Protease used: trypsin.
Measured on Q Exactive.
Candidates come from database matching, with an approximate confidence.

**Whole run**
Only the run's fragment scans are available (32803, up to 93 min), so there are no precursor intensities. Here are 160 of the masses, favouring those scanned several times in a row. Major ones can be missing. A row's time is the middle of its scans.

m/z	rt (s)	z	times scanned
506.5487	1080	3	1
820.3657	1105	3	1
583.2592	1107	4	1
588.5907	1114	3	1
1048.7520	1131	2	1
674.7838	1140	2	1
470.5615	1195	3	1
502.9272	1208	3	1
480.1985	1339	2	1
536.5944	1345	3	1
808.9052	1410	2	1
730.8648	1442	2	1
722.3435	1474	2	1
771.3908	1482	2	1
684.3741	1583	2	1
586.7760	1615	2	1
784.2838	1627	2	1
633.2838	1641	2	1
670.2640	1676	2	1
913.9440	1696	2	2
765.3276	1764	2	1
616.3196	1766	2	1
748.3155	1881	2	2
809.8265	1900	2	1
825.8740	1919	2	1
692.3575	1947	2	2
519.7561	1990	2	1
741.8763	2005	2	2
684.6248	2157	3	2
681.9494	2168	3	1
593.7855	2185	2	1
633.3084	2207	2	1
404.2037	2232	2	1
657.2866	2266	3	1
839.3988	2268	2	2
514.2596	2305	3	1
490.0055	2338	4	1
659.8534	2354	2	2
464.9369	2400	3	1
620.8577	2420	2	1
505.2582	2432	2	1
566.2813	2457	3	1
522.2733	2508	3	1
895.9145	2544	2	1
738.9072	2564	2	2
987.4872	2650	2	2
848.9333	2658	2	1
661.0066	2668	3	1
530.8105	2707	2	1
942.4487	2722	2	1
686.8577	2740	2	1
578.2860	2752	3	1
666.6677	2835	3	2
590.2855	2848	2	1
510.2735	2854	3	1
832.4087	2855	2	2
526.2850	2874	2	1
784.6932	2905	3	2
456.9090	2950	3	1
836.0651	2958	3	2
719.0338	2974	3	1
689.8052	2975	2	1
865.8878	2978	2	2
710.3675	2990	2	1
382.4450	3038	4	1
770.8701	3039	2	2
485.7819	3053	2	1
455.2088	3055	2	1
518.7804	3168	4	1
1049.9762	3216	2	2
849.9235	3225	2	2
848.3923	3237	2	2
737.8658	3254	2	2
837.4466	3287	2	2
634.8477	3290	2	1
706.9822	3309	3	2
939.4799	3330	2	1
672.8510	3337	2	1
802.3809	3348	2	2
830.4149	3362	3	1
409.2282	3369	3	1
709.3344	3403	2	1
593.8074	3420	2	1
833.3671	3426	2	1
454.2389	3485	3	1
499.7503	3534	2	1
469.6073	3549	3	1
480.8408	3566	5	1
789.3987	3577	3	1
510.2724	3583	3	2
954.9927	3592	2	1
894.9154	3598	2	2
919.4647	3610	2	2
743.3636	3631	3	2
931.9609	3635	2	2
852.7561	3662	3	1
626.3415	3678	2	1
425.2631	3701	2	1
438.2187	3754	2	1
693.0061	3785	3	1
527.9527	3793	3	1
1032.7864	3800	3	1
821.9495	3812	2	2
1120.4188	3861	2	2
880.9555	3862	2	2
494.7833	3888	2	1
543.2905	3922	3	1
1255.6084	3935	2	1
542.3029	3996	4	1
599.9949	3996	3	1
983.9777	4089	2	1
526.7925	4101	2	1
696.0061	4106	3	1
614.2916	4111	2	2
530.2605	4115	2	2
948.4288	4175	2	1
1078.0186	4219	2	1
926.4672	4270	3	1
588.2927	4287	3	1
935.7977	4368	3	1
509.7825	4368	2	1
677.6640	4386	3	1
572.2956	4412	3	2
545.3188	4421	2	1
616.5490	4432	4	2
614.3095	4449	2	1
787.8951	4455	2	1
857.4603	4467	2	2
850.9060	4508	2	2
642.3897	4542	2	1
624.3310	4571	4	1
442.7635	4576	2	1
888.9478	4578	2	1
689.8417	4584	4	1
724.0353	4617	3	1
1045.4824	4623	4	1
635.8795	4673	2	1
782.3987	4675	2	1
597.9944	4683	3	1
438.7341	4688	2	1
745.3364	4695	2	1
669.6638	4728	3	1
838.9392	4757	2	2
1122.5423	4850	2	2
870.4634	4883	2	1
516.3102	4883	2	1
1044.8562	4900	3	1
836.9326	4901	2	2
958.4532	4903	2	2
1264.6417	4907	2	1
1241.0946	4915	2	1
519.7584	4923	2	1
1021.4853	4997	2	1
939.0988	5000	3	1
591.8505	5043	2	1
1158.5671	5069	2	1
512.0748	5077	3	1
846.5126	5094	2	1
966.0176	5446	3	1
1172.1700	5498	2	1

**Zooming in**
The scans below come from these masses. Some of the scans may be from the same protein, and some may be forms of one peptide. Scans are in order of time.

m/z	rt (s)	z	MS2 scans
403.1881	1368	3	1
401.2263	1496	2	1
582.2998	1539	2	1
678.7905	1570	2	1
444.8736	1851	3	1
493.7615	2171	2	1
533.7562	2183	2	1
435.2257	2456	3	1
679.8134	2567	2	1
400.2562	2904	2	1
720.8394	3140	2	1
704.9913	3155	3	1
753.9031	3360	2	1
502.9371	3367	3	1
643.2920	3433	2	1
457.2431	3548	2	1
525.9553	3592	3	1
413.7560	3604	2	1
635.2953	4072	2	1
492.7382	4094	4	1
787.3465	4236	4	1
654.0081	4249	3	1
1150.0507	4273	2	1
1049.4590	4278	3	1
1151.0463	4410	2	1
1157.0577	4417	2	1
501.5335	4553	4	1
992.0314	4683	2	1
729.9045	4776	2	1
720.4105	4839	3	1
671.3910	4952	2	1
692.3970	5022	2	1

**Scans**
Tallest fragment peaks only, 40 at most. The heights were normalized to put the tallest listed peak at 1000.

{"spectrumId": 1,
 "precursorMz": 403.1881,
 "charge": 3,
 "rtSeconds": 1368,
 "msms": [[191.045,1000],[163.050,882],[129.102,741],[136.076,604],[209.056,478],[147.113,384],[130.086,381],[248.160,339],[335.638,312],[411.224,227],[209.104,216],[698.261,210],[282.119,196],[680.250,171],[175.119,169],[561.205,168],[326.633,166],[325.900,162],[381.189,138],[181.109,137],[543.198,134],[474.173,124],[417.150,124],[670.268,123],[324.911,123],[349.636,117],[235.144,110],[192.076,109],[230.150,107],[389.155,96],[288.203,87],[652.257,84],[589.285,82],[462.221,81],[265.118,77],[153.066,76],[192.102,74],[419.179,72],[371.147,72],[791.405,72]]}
Interpretation: EGAHGSHVYTK with a sodium ion in place of a proton (+21.982 Da) (unlocalised) (high)
Peak identities:
  147.11 y1
  248.16 y2
  411.22 y3
  791.41 y7
  209.06 b2
  417.15 b4
  474.17 b5
  561.21 b6
  698.26 b7
  349.64 b7++
  129.10 y1-H2O
  130.09 y1-NH3
  230.15 y2-H2O
  191.05 b2-H2O
  543.20 b6-H2O
  680.25 b7-H2O
  389.16 a4
  670.27 a7
  181.11 int. AH-CO
  209.10 int. AH
  265.12 int. YT
  282.12 int. HGS
  381.19 int. GSHV
  419.18 int. HGSH
  136.08 imm Y

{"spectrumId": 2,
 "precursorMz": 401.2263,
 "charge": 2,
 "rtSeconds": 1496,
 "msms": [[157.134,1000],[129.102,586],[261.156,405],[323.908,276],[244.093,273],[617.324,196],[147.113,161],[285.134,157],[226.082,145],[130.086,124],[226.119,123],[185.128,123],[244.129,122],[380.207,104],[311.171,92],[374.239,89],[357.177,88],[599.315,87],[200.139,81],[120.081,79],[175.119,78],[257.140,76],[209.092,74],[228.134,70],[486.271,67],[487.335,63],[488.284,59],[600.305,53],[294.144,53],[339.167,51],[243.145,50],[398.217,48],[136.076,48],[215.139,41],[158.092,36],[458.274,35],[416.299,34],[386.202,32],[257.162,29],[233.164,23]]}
Interpretation: AIENINK (high)
Peak identities:
  147.11 y1
  261.16 y2
  374.24 y3
  488.28 y4
  617.32 y5
  185.13 b2
  129.10 y1-H2O
  130.09 y1-NH3
  243.15 y2-H2O
  244.13 y2-NH3
  599.32 y5-H2O
  157.13 a2
  200.14 int. NI-CO
  226.08 int. EN-H2O
  228.13 int. NI
  244.09 int. EN
  339.17 int. IEN-H2O
  357.18 int. IEN

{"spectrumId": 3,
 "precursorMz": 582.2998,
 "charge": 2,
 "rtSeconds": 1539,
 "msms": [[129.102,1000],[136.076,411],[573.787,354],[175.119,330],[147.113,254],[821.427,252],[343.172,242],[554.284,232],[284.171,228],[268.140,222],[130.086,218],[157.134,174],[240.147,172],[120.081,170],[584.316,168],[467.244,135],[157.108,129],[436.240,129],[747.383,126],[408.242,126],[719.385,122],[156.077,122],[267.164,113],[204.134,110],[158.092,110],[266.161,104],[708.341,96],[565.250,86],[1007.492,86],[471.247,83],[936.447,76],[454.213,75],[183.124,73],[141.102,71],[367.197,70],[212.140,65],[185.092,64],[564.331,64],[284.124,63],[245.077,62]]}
Interpretation: RDALERM[+15.9949]EK (low)
Peak identities:
  147.11 y1
  708.34 y5
  821.43 y6
  1007.49 y8
  343.17 b3
  129.10 y1-H2O
  130.09 y1-NH3
  573.79 precursor-NH3++

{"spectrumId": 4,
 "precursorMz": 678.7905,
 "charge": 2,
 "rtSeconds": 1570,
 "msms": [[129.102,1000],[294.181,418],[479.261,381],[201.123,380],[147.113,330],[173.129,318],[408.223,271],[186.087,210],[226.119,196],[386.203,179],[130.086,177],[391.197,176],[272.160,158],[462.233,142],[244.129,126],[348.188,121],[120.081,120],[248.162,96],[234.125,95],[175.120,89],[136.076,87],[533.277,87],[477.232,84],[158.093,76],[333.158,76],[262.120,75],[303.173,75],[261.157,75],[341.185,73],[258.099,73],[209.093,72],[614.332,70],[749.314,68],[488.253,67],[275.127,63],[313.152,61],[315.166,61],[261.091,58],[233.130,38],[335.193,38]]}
Interpretation: KDNDEFMESNK (very high)
Peak identities:
  147.11 y1
  261.16 y2
  348.19 y3
  477.23 y4
  244.13 b2
  749.31 b6
  129.10 y1-H2O
  130.09 y1-NH3
  226.12 b2-H2O
  120.08 imm F

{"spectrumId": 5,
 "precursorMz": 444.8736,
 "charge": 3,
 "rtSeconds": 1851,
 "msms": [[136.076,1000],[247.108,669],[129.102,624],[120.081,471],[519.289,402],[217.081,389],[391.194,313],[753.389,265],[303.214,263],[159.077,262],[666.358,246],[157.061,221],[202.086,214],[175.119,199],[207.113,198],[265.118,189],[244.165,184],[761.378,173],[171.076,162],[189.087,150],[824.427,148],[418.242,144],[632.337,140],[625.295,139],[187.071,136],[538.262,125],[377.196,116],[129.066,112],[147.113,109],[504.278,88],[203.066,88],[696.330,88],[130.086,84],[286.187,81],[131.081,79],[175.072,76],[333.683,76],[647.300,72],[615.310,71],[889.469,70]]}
Interpretation: EYTDASFTDRK (very high)
Peak identities:
  147.11 y1
  303.21 y2
  418.24 y3
  519.29 y4
  666.36 y5
  333.68 y5++
  753.39 y6
  377.20 y6++
  824.43 y7
  129.10 y1-H2O
  130.09 y1-NH3
  286.19 y2-NH3
  265.12 a2
  131.08 int. AS-CO
  159.08 int. AS
  187.07 int. DA
  189.09 int. TD-CO
  217.08 int. TD
  120.08 imm F
  136.08 imm Y
Likely also present: SDQLKEQLSRE (3+, m/z 444.90): b2 203.07, y3 391.19, y4 504.28, y5 632.34, y6 761.38, y7 889.47

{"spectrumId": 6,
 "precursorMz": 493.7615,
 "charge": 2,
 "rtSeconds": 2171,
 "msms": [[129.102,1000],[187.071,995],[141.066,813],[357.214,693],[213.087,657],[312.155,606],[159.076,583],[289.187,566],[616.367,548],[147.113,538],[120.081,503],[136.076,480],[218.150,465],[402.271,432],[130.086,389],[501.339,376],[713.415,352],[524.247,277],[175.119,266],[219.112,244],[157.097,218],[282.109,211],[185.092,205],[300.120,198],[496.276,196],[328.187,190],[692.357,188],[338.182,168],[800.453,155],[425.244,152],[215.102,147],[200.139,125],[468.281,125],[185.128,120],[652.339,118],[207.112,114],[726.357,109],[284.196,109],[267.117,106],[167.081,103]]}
Interpretation: ADSPDVLAAK (very high)
Peak identities:
  147.11 y1
  218.15 y2
  289.19 y3
  402.27 y4
  501.34 y5
  616.37 y6
  713.42 y7
  357.21 y7++
  800.45 y8
  187.07 b2
  129.10 y1-H2O
  130.09 y1-NH3
  200.14 y2-H2O
  159.08 a2
  157.10 int. SP-CO
  167.08 int. SP-H2O
  185.09 int. SP
  185.13 int. LA
  213.09 int. PD
  215.10 int. DV
  282.11 int. DSP-H2O
  284.20 int. VLA
  300.12 int. DSP
  312.16 int. PDV
  328.19 int. DVL
  496.28 int. PDVLA

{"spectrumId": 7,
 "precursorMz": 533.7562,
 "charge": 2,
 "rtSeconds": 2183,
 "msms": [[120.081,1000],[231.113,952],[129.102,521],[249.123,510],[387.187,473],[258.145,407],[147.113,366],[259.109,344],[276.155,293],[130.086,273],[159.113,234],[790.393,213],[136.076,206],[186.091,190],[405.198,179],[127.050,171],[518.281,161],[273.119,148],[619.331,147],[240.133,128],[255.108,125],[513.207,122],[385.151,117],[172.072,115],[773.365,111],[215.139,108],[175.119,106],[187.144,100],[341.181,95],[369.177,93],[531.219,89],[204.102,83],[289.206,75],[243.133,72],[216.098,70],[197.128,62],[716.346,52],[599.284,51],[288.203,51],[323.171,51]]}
Interpretation: EFGNTLEEK (very high)
Peak identities:
  147.11 y1
  276.16 y2
  405.20 y3
  518.28 y4
  619.33 y5
  790.39 y7
  129.10 y1-H2O
  130.09 y1-NH3
  258.15 y2-H2O
  387.19 y3-H2O
  716.35 y6-NH3
  773.37 y7-NH3
  259.11 b2-H2O
  531.22 b5-H2O
  249.12 a2
  172.07 int. GN
  187.14 int. TL-CO
  197.13 int. TL-H2O
  215.14 int. TL
  216.10 int. NT
  243.13 int. LE
  255.11 int. GNT-H2O
  273.12 int. GNT
  120.08 imm F

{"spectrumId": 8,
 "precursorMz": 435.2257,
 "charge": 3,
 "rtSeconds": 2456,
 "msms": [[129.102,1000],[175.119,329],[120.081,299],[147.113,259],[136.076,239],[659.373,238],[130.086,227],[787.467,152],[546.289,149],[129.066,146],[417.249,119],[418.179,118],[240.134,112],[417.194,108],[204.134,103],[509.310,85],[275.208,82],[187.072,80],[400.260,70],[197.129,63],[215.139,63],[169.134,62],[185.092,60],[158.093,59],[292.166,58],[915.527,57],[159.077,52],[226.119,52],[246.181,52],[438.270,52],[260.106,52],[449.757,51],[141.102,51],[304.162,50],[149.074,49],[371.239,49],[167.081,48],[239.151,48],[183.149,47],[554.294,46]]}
Interpretation: AGEMQKLELER (very high)
Peak identities:
  175.12 y1
  304.16 y2
  417.25 y3
  546.29 y4
  659.37 y5
  787.47 y6
  915.53 y7
  129.07 b2
  158.09 y1-NH3
  449.76 y7-NH3++

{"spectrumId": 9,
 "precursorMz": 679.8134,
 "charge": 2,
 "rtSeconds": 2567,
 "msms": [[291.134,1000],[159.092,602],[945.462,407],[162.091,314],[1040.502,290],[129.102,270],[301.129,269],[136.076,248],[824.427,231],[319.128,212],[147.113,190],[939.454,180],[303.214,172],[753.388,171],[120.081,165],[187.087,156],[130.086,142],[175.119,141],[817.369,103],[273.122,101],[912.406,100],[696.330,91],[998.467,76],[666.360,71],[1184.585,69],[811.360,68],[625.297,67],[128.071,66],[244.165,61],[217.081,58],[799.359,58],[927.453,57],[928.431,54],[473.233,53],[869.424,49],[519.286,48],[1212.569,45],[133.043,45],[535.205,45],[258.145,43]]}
Relative to scan 5, the neutral mass is about 26.01 Da heavier. The peaks in common include scan 5's y1, y2, y4, y5, y6 and y7.
Interpretation: [+26.0157]-EYTDASFTDRK (high)
Peak identities:
  147.11 y1
  303.21 y2
  519.29 y4
  666.36 y5
  753.39 y6
  824.43 y7
  939.45 y8
  1040.50 y9
  319.13 b2
  535.21 b4
  129.10 y1-H2O
  130.09 y1-NH3
  128.07 a1
  291.13 a2
  217.08 int. TD
  120.08 imm F
  136.08 imm Y

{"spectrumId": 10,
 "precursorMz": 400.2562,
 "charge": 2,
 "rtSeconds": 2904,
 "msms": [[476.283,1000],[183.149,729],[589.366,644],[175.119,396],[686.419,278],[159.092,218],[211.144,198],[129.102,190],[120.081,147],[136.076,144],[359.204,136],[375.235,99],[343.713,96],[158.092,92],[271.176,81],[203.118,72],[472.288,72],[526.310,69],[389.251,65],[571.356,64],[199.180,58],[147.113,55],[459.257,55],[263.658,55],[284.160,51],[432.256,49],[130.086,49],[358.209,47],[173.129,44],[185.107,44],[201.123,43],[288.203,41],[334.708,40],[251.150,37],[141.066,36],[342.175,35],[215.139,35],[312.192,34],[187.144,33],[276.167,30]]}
Interpretation: LPITSLR (very high)
Peak identities:
  175.12 y1
  288.20 y2
  375.24 y3
  476.28 y4
  589.37 y5
  686.42 y6
  343.71 y6++
  211.14 b2
  158.09 y1-NH3
  271.18 y2-NH3
  358.21 y3-NH3
  459.26 y4-NH3
  571.36 y5-H2O
  334.71 y6-H2O++
  183.15 a2
  173.13 int. SL-CO
  187.14 int. IT-CO
  201.12 int. SL
  215.14 int. IT
  312.19 int. PIT

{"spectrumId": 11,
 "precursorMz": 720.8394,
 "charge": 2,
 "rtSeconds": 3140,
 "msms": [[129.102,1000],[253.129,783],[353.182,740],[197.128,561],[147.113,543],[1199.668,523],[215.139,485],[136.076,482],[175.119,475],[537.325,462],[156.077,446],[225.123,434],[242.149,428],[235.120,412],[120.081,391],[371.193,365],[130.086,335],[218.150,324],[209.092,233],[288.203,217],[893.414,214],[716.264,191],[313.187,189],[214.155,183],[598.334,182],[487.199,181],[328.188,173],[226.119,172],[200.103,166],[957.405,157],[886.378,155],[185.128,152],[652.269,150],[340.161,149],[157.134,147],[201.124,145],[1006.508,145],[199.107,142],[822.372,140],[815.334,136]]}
Interpretation: ELQLAAVNDM[+15.9949]SPH (high)
Peak identities:
  156.08 y1
  253.13 y2
  340.16 y3
  487.20 y4
  716.26 y6
  815.33 y7
  886.38 y8
  957.41 y9
  371.19 b3
  235.12 y2-H2O
  652.27 y6-CH4SO
  822.37 y8-CH4SO
  893.41 y9-CH4SO
  225.12 b2-H2O
  353.18 b3-H2O
  215.14 a2
  242.15 int. AAV
  313.19 int. QLA

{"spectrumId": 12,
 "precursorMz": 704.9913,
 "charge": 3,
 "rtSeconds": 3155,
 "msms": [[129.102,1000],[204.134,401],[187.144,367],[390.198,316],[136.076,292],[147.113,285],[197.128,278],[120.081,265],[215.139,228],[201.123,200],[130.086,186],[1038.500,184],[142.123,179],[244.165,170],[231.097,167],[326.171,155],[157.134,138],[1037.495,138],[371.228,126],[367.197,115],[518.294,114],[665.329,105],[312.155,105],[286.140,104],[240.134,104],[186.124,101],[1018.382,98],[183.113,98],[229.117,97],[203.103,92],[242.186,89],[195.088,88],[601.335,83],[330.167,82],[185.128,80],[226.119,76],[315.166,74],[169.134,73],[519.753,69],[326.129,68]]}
Interpretation: ITEVTLMGHISC[+47.9847]DM[+15.9949]KGEGK (low)
Peak identities:
  147.11 y1
  204.13 y2
  390.20 y4
  518.29 y5
  665.33 y6
  1018.38 y9
  215.14 b2
  129.10 y1-H2O
  130.09 y1-NH3
  186.12 y2-H2O
  315.17 y3-H2O
  601.34 y6-CH4SO
  197.13 b2-H2O
  326.17 b3-H2O
  187.14 a2
  312.16 int. TEV-H2O
  326.13 int. MGH
  330.17 int. TEV

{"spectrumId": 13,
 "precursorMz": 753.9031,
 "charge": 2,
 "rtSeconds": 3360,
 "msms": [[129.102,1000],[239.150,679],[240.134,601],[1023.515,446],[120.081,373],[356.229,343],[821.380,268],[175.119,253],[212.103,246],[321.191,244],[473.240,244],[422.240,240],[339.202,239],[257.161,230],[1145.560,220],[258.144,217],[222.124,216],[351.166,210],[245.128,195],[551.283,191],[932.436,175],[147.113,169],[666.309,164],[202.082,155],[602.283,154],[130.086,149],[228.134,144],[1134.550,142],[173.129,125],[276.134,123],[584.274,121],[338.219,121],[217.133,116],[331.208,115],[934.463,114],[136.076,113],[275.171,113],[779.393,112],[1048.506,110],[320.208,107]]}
Interpretation: QKVQPFLDEFQK (very high)
Peak identities:
  147.11 y1
  275.17 y2
  422.24 y3
  551.28 y4
  666.31 y5
  779.39 y6
  1023.52 y8
  257.16 b2
  356.23 b3
  129.10 y1-H2O
  130.09 y1-NH3
  258.14 y2-NH3
  1134.55 y9-NH3
  239.15 b2-H2O
  240.13 b2-NH3
  338.22 b3-H2O
  339.20 b3-NH3
  217.13 int. PF-CO
  228.13 int. VQ
  245.13 int. PF
  276.13 int. FQ
  473.24 int. PFLD
  602.28 int. PFLDE
  120.08 imm F

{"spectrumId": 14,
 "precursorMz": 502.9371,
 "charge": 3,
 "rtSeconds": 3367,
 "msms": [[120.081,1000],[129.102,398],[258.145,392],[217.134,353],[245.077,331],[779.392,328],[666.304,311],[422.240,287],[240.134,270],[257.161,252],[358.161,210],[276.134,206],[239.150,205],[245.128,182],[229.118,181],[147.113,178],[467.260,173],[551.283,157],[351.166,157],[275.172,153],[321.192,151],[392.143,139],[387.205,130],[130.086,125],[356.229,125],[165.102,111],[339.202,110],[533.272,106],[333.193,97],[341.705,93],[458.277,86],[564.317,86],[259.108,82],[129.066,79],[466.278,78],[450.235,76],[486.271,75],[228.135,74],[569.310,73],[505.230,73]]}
The same neutral mass as scan 13, in a different charge state and at about the same time. Shared peaks include scan 13's b2, b3, y1, y2, y3, y4, y5 and y6.
Interpretation: QKVQPFLDEFQK (very high)
Peak identities:
  147.11 y1
  275.17 y2
  422.24 y3
  551.28 y4
  666.30 y5
  779.39 y6
  257.16 b2
  356.23 b3
  129.10 y1-H2O
  130.09 y1-NH3
  258.15 y2-NH3
  533.27 y4-H2O
  239.15 b2-H2O
  240.13 b2-NH3
  120.08 b2-H2O++
  339.20 b3-NH3
  466.28 b4-H2O
  467.26 b4-NH3
  564.32 b5-NH3
  217.13 int. PF-CO
  228.14 int. VQ
  229.12 int. LD
  245.08 int. DE
  245.13 int. PF
  276.13 int. FQ
  358.16 int. LDE
  392.14 int. DEF
  486.27 int. QPFL
  505.23 int. FLDE

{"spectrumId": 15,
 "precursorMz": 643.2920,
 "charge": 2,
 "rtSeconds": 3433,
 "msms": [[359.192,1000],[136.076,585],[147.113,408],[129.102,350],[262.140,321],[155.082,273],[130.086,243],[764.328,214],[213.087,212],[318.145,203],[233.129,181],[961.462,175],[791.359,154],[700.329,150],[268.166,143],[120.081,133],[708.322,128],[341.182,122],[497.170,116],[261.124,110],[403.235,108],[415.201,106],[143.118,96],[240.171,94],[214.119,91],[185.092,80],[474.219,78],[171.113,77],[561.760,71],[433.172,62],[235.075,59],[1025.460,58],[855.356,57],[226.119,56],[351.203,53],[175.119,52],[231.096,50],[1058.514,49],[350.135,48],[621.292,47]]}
Interpretation: YPGIM[+15.9949]SFDPDK (very high)
Peak identities:
  147.11 y1
  262.14 y2
  359.19 y3
  474.22 y4
  621.29 y5
  708.32 y6
  855.36 y7
  1025.46 y9
  561.76 y10++
  261.12 b2
  318.15 b3
  129.10 y1-H2O
  130.09 y1-NH3
  341.18 y3-H2O
  791.36 y7-CH4SO
  961.46 y9-CH4SO
  1058.51 y10-CH4SO
  233.13 a2
  143.12 int. GI-CO
  155.08 int. PG
  171.11 int. GI
  185.09 int. DP-CO
  213.09 int. DP
  235.08 int. M[+15.9949]S
  268.17 int. PGI
  350.14 int. SFD
  415.20 int. PGIM[+15.9949]
  497.17 int. M[+15.9949]SFD
  120.08 imm F
  136.08 imm Y

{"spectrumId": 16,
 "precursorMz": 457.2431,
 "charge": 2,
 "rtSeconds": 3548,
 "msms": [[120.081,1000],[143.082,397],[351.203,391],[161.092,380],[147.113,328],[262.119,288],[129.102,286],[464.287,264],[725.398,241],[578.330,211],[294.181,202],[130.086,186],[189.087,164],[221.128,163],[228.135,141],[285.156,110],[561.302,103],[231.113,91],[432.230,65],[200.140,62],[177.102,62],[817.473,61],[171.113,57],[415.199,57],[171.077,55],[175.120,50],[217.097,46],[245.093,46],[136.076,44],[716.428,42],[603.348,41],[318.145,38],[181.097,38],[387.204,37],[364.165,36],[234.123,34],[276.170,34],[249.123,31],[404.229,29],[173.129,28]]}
Interpretation: STFNLGFK (very high)
Peak identities:
  147.11 y1
  294.18 y2
  351.20 y3
  464.29 y4
  578.33 y5
  725.40 y6
  189.09 b2
  129.10 y1-H2O
  130.09 y1-NH3
  276.17 y2-H2O
  561.30 y5-NH3
  171.08 b2-H2O
  318.15 b3-H2O
  161.09 a2
  171.11 int. LG
  200.14 int. NL-CO
  221.13 int. TF-CO
  228.14 int. NL
  231.11 int. TF-H2O
  234.12 int. FN-CO
  249.12 int. TF
  262.12 int. FN
  285.16 int. NLG
  120.08 imm F

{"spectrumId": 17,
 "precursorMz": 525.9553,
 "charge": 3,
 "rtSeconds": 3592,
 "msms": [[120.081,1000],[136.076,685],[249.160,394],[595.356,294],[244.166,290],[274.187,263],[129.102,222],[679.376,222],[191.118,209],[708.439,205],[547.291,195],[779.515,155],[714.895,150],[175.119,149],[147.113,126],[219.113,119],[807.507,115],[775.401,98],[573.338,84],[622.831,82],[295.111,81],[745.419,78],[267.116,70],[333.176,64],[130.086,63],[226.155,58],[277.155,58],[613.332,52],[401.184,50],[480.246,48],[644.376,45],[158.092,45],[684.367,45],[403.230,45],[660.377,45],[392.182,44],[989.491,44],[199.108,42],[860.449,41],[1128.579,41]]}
Interpretation: FALVREDTAGLEVR (very high)
Peak identities:
  175.12 y1
  274.19 y2
  403.23 y3
  573.34 y5
  644.38 y6
  745.42 y7
  860.45 y8
  989.49 y9
  622.83 y11++
  679.38 y12++
  714.90 y13++
  219.11 b2
  158.09 y1-NH3
  191.12 a2
  120.08 imm F

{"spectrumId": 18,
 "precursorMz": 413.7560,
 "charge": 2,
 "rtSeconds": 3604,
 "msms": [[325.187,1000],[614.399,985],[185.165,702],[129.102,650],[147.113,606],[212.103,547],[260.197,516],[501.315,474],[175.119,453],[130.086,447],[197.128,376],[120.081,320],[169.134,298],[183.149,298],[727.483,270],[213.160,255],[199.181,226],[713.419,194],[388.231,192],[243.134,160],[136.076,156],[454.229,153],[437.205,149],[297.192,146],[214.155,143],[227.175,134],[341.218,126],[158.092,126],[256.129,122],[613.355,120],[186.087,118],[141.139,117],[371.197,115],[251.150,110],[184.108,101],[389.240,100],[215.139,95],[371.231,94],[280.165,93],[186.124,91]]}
Interpretation: IVQPELK (high)
Peak identities:
  147.11 y1
  260.20 y2
  389.24 y3
  713.42 y6
  213.16 b2
  341.22 b3
  129.10 y1-H2O
  130.09 y1-NH3
  371.23 y3-H2O
  185.17 a2
  325.19 int. VQP
  454.23 int. VQPE

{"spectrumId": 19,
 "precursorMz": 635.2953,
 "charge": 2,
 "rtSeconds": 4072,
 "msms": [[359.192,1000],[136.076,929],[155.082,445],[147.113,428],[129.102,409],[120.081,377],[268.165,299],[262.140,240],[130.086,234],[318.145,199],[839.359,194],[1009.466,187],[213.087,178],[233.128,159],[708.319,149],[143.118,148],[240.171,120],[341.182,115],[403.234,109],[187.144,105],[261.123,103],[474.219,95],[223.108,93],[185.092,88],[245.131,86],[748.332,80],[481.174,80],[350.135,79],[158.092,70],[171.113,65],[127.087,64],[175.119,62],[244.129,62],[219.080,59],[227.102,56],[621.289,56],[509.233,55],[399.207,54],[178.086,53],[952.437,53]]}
Compared with scan 15, this peptide measures about 15.99 Da lighter. Recurring here: scan 15's b2, b3, y1, y2, y3, y4, y5 and y6. Shifted by that mass: that scan's y7 to 839.36, y9 to 1009.47.
Interpretation: YPGIMSFDPDK (very high)
Peak identities:
  147.11 y1
  262.14 y2
  359.19 y3
  474.22 y4
  621.29 y5
  708.32 y6
  839.36 y7
  952.44 y8
  1009.47 y9
  261.12 b2
  318.15 b3
  129.10 y1-H2O
  130.09 y1-NH3
  244.13 y2-H2O
  341.18 y3-H2O
  233.13 a2
  127.09 int. PG-CO
  143.12 int. GI-CO
  155.08 int. PG
  171.11 int. GI
  185.09 int. DP-CO
  213.09 int. DP
  219.08 int. MS
  245.13 int. IM
  268.17 int. PGI
  350.14 int. SFD
  399.21 int. PGIM
  481.17 int. MSFD
  120.08 imm F
  136.08 imm Y

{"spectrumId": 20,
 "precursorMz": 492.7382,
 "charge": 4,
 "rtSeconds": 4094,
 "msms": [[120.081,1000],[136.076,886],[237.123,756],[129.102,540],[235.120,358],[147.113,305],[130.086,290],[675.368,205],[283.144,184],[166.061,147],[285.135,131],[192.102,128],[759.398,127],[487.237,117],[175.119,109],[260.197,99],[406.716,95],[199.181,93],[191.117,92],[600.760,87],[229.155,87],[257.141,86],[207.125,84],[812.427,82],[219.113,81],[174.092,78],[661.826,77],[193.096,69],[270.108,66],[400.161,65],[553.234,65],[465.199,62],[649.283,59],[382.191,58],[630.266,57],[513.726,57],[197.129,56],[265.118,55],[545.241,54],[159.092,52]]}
Interpretation: TYFPHFDFTHGSE[+14.0157]QIK (very low)
Peak identities:
  147.11 y1
  260.20 y2
  675.37 y6
  812.43 y7
  406.72 y7++
  661.83 y11++
  487.24 y12+++
  265.12 b2
  129.10 y1-H2O
  130.09 y1-NH3
  237.12 a2
  207.13 int. PH-CO
  235.12 int. PH
  257.14 int. HF-CO
  285.14 int. HF
  400.16 int. HFD
  120.08 imm F
  136.08 imm Y

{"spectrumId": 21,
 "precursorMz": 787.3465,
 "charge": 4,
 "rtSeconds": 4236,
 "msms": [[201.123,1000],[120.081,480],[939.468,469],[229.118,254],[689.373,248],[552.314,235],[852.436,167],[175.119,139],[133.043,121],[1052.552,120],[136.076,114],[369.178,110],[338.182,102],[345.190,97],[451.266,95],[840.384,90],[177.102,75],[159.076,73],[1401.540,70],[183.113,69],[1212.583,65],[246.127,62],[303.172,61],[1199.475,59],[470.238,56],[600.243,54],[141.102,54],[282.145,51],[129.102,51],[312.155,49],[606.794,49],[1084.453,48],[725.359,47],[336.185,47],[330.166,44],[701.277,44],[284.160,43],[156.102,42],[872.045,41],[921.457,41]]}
Interpretation: DLTGFPDRLNEDEDDSDC[+57.0215]ISYHTIYR (high)
Peak identities:
  175.12 y1
  338.18 y2
  451.27 y3
  552.31 y4
  689.37 y5
  345.19 y5++
  852.44 y6
  939.47 y7
  470.24 y7++
  1052.55 y8
  1212.58 y9
  606.79 y9++
  229.12 b2
  330.17 b3
  336.19 y5-H2O++
  921.46 y7-H2O
  312.16 b3-H2O
  369.18 b4-H2O
  201.12 a2
  159.08 int. TG
  725.36 int. PDRLNE
  120.08 imm F
  133.04 imm C(cam)
  136.08 imm Y

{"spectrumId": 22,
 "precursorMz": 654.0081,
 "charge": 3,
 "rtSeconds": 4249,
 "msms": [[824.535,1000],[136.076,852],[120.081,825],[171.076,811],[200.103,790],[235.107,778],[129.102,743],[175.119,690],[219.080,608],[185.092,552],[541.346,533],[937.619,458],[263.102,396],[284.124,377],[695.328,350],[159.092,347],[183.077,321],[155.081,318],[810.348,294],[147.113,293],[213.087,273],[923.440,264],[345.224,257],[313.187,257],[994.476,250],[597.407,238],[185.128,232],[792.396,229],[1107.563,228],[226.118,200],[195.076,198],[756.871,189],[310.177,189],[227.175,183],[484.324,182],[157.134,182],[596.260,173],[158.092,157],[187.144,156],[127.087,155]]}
Interpretation: DPQGENEDHLGILGPVIR with an M+1 precursor (high)
Peak identities:
  175.12 y1
  484.32 y4
  541.35 y5
  824.54 y8
  937.62 y9
  213.09 b2
  158.09 y1-NH3
  195.08 b2-H2O
  185.09 a2

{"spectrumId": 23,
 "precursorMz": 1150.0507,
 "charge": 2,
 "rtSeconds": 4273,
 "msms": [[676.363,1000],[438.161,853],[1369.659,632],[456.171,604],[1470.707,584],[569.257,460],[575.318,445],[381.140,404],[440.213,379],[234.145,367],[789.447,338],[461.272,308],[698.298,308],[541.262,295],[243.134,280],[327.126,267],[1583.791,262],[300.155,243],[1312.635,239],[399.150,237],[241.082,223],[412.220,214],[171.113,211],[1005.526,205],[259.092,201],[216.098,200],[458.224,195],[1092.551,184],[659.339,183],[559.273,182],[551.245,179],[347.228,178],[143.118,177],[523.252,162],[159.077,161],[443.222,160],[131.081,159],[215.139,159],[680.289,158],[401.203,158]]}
Interpretation: EEGTGLELTGYGSSEITNNLSK (very high)
Peak identities:
  234.15 y2
  347.23 y3
  461.27 y4
  575.32 y5
  676.36 y6
  789.45 y7
  1005.53 y9
  1092.55 y10
  1312.64 y12
  1369.66 y13
  1470.71 y14
  1583.79 y15
  259.09 b2
  659.34 y6-NH3
  241.08 b2-H2O
  399.15 b4-H2O
  456.17 b5-H2O
  569.26 b6-H2O
  698.30 b7-H2O
  131.08 int. GT-CO
  143.12 int. GL-CO
  159.08 int. GT
  171.11 int. GL
  215.14 int. LT
  216.10 int. TN
  243.13 int. LE
  300.16 int. GLE
  401.20 int. TGLE
  443.22 int. ITNN
  458.22 int. EITN

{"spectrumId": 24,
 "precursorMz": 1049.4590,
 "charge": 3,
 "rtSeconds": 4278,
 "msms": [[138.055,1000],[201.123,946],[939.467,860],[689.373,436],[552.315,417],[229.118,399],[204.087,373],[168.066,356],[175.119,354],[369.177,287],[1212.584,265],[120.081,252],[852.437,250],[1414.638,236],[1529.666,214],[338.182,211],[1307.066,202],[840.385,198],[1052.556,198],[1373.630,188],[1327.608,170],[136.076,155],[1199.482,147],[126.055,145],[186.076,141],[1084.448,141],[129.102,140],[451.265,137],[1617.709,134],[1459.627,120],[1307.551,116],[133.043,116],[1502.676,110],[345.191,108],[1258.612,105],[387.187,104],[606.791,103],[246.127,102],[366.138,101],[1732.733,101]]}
Same neutral mass as scan 21, in a different charge state. The peaks in common include that scan's y4, y5, y5++, y6, y7, y8, y9 and y9++.
Interpretation: DLTGFPDRLNEDEDDSDC[+57.0215]ISYHTIYR (very high)
Peak identities:
  175.12 y1
  338.18 y2
  451.27 y3
  552.32 y4
  689.37 y5
  345.19 y5++
  852.44 y6
  939.47 y7
  1052.56 y8
  1212.58 y9
  606.79 y9++
  1327.61 y10
  1414.64 y11
  1529.67 y12
  1307.07 y21++
  1459.63 y24++
  229.12 b2
  387.19 b4
  1258.61 b11
  1373.63 b12
  1502.68 b13
  1617.71 b14
  1732.73 b15
  369.18 b4-H2O
  201.12 a2
  120.08 imm F
  133.04 imm C(cam)
  136.08 imm Y

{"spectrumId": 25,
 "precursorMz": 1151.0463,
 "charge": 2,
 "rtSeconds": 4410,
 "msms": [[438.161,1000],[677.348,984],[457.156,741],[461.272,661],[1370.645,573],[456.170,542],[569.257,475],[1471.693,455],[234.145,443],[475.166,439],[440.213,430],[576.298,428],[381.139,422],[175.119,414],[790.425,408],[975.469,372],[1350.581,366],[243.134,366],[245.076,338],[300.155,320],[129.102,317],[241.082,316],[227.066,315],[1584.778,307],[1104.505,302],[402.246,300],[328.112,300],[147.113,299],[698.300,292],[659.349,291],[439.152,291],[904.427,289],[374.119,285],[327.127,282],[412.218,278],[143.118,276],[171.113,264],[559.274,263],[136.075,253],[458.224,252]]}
Interpretation: EEGTGLELTGYGSSEITN[+0.9840]NLSK with an M+1 precursor (high)
Peak identities:
  147.11 y1
  234.15 y2
  461.27 y4
  576.30 y5
  677.35 y6
  790.43 y7
  1370.65 y13
  1471.69 y14
  1584.78 y15
  129.10 y1-H2O
  559.27 y5-NH3
  241.08 b2-H2O
  456.17 b5-H2O
  569.26 b6-H2O
  698.30 b7-H2O
  143.12 int. GL-CO
  171.11 int. GL
  243.13 int. LE
  300.16 int. GLE
  136.08 imm Y

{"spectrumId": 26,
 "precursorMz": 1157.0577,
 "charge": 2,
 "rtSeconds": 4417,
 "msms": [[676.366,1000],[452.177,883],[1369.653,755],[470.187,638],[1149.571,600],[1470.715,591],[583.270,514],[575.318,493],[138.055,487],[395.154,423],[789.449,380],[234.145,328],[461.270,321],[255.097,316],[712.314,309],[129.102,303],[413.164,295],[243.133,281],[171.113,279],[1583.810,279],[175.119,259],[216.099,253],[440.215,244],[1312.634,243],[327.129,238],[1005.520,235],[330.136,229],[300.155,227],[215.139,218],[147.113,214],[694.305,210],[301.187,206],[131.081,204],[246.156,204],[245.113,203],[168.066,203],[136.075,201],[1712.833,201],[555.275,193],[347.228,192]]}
Interpretation: E[+14.0157]EGTGLELTGYGSSEITNNLSK (low) / EE[+14.0157]GTGLELTGYGSSEITNNLSK (low)
Peak identities for the leading candidate:
  147.11 y1
  234.15 y2
  347.23 y3
  461.27 y4
  575.32 y5
  676.37 y6
  789.45 y7
  1005.52 y9
  1149.57 y11
  1312.63 y12
  1369.65 y13
  1470.72 y14
  1583.81 y15
  1712.83 y16
  330.14 b3
  129.10 y1-H2O
  255.10 b2-H2O
  413.16 b4-H2O
  470.19 b5-H2O
  583.27 b6-H2O
  712.31 b7-H2O
  245.11 a2
  171.11 int. GL
  215.14 int. LT
  216.10 int. TN
  243.13 int. LE
  300.16 int. GLE
  395.15 int. YGSS
  136.08 imm Y

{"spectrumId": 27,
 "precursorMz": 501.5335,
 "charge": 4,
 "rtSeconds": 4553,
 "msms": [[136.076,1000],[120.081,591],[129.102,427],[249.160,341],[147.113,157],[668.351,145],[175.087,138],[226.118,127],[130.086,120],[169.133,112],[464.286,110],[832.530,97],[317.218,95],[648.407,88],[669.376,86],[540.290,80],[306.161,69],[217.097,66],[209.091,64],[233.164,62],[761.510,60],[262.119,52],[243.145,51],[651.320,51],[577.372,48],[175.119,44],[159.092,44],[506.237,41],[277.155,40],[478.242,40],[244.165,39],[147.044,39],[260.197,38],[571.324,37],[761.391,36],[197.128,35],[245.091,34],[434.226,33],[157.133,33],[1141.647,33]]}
Interpretation: YIFNKPVDGHALAIFGLK (very high)
Peak identities:
  147.11 y1
  260.20 y2
  317.22 y3
  464.29 y4
  577.37 y5
  648.41 y6
  832.53 y8
  1141.65 y11
  571.32 y11++
  669.38 y13++
  277.16 b2
  129.10 y1-H2O
  130.09 y1-NH3
  249.16 a2
  169.13 int. PV-CO
  197.13 int. PV
  243.15 int. NK
  262.12 int. FN
  506.24 int. PVDGH
  120.08 imm F
  136.08 imm Y

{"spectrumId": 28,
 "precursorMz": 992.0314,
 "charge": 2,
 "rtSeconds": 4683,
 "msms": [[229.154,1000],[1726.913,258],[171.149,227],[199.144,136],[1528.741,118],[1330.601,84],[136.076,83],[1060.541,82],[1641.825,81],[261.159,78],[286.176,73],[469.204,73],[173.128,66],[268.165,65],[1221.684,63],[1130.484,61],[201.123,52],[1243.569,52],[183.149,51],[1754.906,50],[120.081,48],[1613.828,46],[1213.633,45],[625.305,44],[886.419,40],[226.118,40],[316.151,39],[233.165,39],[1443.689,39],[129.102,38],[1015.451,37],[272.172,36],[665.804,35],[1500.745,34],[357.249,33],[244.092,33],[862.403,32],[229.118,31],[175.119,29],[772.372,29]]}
Interpretation: VVSLDENFRPQNELIPL (high)
Peak identities:
  229.15 y2
  199.14 b2
  286.18 b3
  1060.54 b9
  1528.74 b13
  1641.83 b14
  1754.91 b15
  268.17 b3-H2O
  171.15 a2
  1500.75 a13
  1613.83 a14
  1726.91 a15
  173.13 int. SL-CO
  201.12 int. SL
  226.12 int. PQ
  229.12 int. LD
  244.09 int. EN
  316.15 int. SLD
  469.20 int. PQNE
  120.08 imm F

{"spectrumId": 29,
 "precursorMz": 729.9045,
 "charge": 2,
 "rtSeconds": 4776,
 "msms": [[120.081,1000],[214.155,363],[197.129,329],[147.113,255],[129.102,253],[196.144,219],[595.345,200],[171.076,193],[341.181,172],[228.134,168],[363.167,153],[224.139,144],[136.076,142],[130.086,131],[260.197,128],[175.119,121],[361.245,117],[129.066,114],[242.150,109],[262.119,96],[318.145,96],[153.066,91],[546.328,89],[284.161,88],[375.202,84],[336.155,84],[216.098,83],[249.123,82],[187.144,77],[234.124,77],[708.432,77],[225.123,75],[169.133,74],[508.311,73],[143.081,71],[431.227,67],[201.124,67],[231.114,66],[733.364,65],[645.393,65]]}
Interpretation: QLFTNFISFTLK (very high)
Peak identities:
  147.11 y1
  260.20 y2
  361.25 y3
  508.31 y4
  595.35 y5
  708.43 y6
  242.15 b2
  129.10 y1-H2O
  130.09 y1-NH3
  224.14 b2-H2O
  225.12 b2-NH3
  733.36 b6-H2O
  214.16 a2
  201.12 int. IS
  216.10 int. TN
  231.11 int. FT-H2O
  234.12 int. NF-CO
  249.12 int. FT
  262.12 int. NF
  318.15 int. SFT-H2O
  336.16 int. SFT
  363.17 int. FTN
  375.20 int. NFI
  120.08 imm F

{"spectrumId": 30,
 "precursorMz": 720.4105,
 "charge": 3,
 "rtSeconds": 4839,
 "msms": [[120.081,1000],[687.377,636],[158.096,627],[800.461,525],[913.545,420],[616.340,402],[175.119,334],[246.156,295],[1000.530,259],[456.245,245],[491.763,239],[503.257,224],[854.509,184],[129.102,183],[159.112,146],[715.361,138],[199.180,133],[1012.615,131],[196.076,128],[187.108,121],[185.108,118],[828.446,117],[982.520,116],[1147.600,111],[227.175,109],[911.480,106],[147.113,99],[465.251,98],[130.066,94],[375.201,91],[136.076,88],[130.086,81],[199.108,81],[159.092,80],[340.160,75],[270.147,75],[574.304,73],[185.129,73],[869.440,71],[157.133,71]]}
Interpretation: SVEKEAALTAFVLIALQEAR (very high)
Peak identities:
  175.12 y1
  246.16 y2
  375.20 y3
  503.26 y4
  616.34 y5
  687.38 y6
  800.46 y7
  913.55 y8
  1012.62 y9
  187.11 b2
  715.36 b7
  828.45 b8
  465.25 b9++
  1000.53 b10
  1147.60 b11
  574.30 b11++
  911.48 b9-H2O
  456.25 b9-H2O++
  982.52 b10-H2O
  491.76 b10-H2O++
  159.11 a2
  157.13 int. AL-CO
  185.13 int. AL
  199.18 int. LI-CO
  227.18 int. LI
  120.08 imm F

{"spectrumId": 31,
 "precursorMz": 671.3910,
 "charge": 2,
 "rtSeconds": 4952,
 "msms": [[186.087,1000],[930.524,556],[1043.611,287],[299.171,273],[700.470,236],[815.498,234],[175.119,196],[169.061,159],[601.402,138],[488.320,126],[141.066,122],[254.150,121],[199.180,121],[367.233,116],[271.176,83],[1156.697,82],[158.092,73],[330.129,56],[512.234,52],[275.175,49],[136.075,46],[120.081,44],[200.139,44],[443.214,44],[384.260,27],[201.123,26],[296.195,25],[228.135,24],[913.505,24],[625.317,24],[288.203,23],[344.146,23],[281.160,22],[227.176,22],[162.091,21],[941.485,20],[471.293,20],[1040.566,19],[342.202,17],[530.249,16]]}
Interpretation: ANLIDDVISLIR (very high)
Peak identities:
  175.12 y1
  288.20 y2
  488.32 y4
  601.40 y5
  700.47 y6
  815.50 y7
  930.52 y8
  1043.61 y9
  1156.70 y10
  186.09 b2
  299.17 b3
  941.49 b9
  384.26 y3-NH3
  471.29 y4-NH3
  913.51 y8-NH3
  169.06 b2-NH3
  281.16 b3-H2O
  158.09 a2
  271.18 a3
  199.18 int. LI-CO
  200.14 int. NL-CO
  201.12 int. IS
  227.18 int. LI
  228.14 int. NL
  330.13 int. DDV
  342.20 int. LID
  344.15 int. IDD
  443.21 int. IDDV

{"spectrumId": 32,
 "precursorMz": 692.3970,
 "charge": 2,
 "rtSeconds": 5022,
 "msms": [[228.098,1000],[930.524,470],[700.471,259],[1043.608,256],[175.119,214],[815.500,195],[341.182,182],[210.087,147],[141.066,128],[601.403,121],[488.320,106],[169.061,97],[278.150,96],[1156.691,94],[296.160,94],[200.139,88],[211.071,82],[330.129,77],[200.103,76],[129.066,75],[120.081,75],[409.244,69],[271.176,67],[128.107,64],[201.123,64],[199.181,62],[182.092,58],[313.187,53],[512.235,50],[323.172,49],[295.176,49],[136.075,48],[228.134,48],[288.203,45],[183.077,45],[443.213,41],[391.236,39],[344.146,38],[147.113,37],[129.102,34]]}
Compared with scan 31, the neutral mass is about 42.01 Da heavier. Recurring here: scan 31's y2, y4, y5, y6, y7, y8, y9 and y10. Moved by the same mass: scan 31's b2 to 228.10, b3 to 341.18.
Interpretation: [+42.0106]-ANLIDDVISLIR (moderate)
Peak identities:
  175.12 y1
  288.20 y2
  488.32 y4
  601.40 y5
  700.47 y6
  815.50 y7
  930.52 y8
  1043.61 y9
  1156.69 y10
  228.10 b2
  341.18 b3
  271.18 y2-NH3
  210.09 b2-H2O
  211.07 b2-NH3
  323.17 b3-H2O
  200.10 a2
  313.19 a3
  200.14 int. NL-CO
  201.12 int. IS
  228.13 int. NL
  330.13 int. DDV
  344.15 int. IDD
  443.21 int. IDDV

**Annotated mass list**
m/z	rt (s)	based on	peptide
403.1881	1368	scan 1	EGAHGSHVYTK, carrying a sodium ion in place of a proton (+21.982 Da) at an undetermined site
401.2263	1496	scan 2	AIENINK
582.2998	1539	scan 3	RDALERM[+15.9949]EK (only a guess)
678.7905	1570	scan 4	KDNDEFMESNK
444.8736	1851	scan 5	EYTDASFTDRK
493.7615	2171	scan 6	ADSPDVLAAK
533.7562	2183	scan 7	EFGNTLEEK
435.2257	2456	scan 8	AGEMQKLELER
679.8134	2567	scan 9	[+26.0157]-EYTDASFTDRK
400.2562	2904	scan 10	LPITSLR
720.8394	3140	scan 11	ELQLAAVNDM[+15.9949]SPH
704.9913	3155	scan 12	ITEVTLMGHISC[+47.9847]DM[+15.9949]KGEGK (only a guess)
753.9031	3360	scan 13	QKVQPFLDEFQK
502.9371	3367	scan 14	QKVQPFLDEFQK
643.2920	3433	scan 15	YPGIM[+15.9949]SFDPDK
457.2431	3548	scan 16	STFNLGFK
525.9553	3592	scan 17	FALVREDTAGLEVR
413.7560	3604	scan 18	IVQPELK
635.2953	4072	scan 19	YPGIMSFDPDK
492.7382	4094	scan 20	TYFPHFDFTHGSE[+14.0157]QIK (only a guess)
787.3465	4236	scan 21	DLTGFPDRLNEDEDDSDC[+57.0215]ISYHTIYR
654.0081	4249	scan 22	DPQGENEDHLGILGPVIR with an M+1 precursor
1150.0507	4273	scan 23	EEGTGLELTGYGSSEITNNLSK
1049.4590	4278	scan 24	DLTGFPDRLNEDEDDSDC[+57.0215]ISYHTIYR
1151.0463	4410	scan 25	EEGTGLELTGYGSSEITN[+0.9840]NLSK with an M+1 precursor
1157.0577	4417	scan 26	E[+14.0157]EGTGLELTGYGSSEITNNLSK (site uncertain)
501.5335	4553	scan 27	YIFNKPVDGHALAIFGLK
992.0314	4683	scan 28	VVSLDENFRPQNELIPL
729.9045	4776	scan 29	QLFTNFISFTLK
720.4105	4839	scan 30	SVEKEAALTAFVLIALQEAR
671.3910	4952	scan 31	ANLIDDVISLIR
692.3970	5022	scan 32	[+42.0106]-ANLIDDVISLIR (uncertain)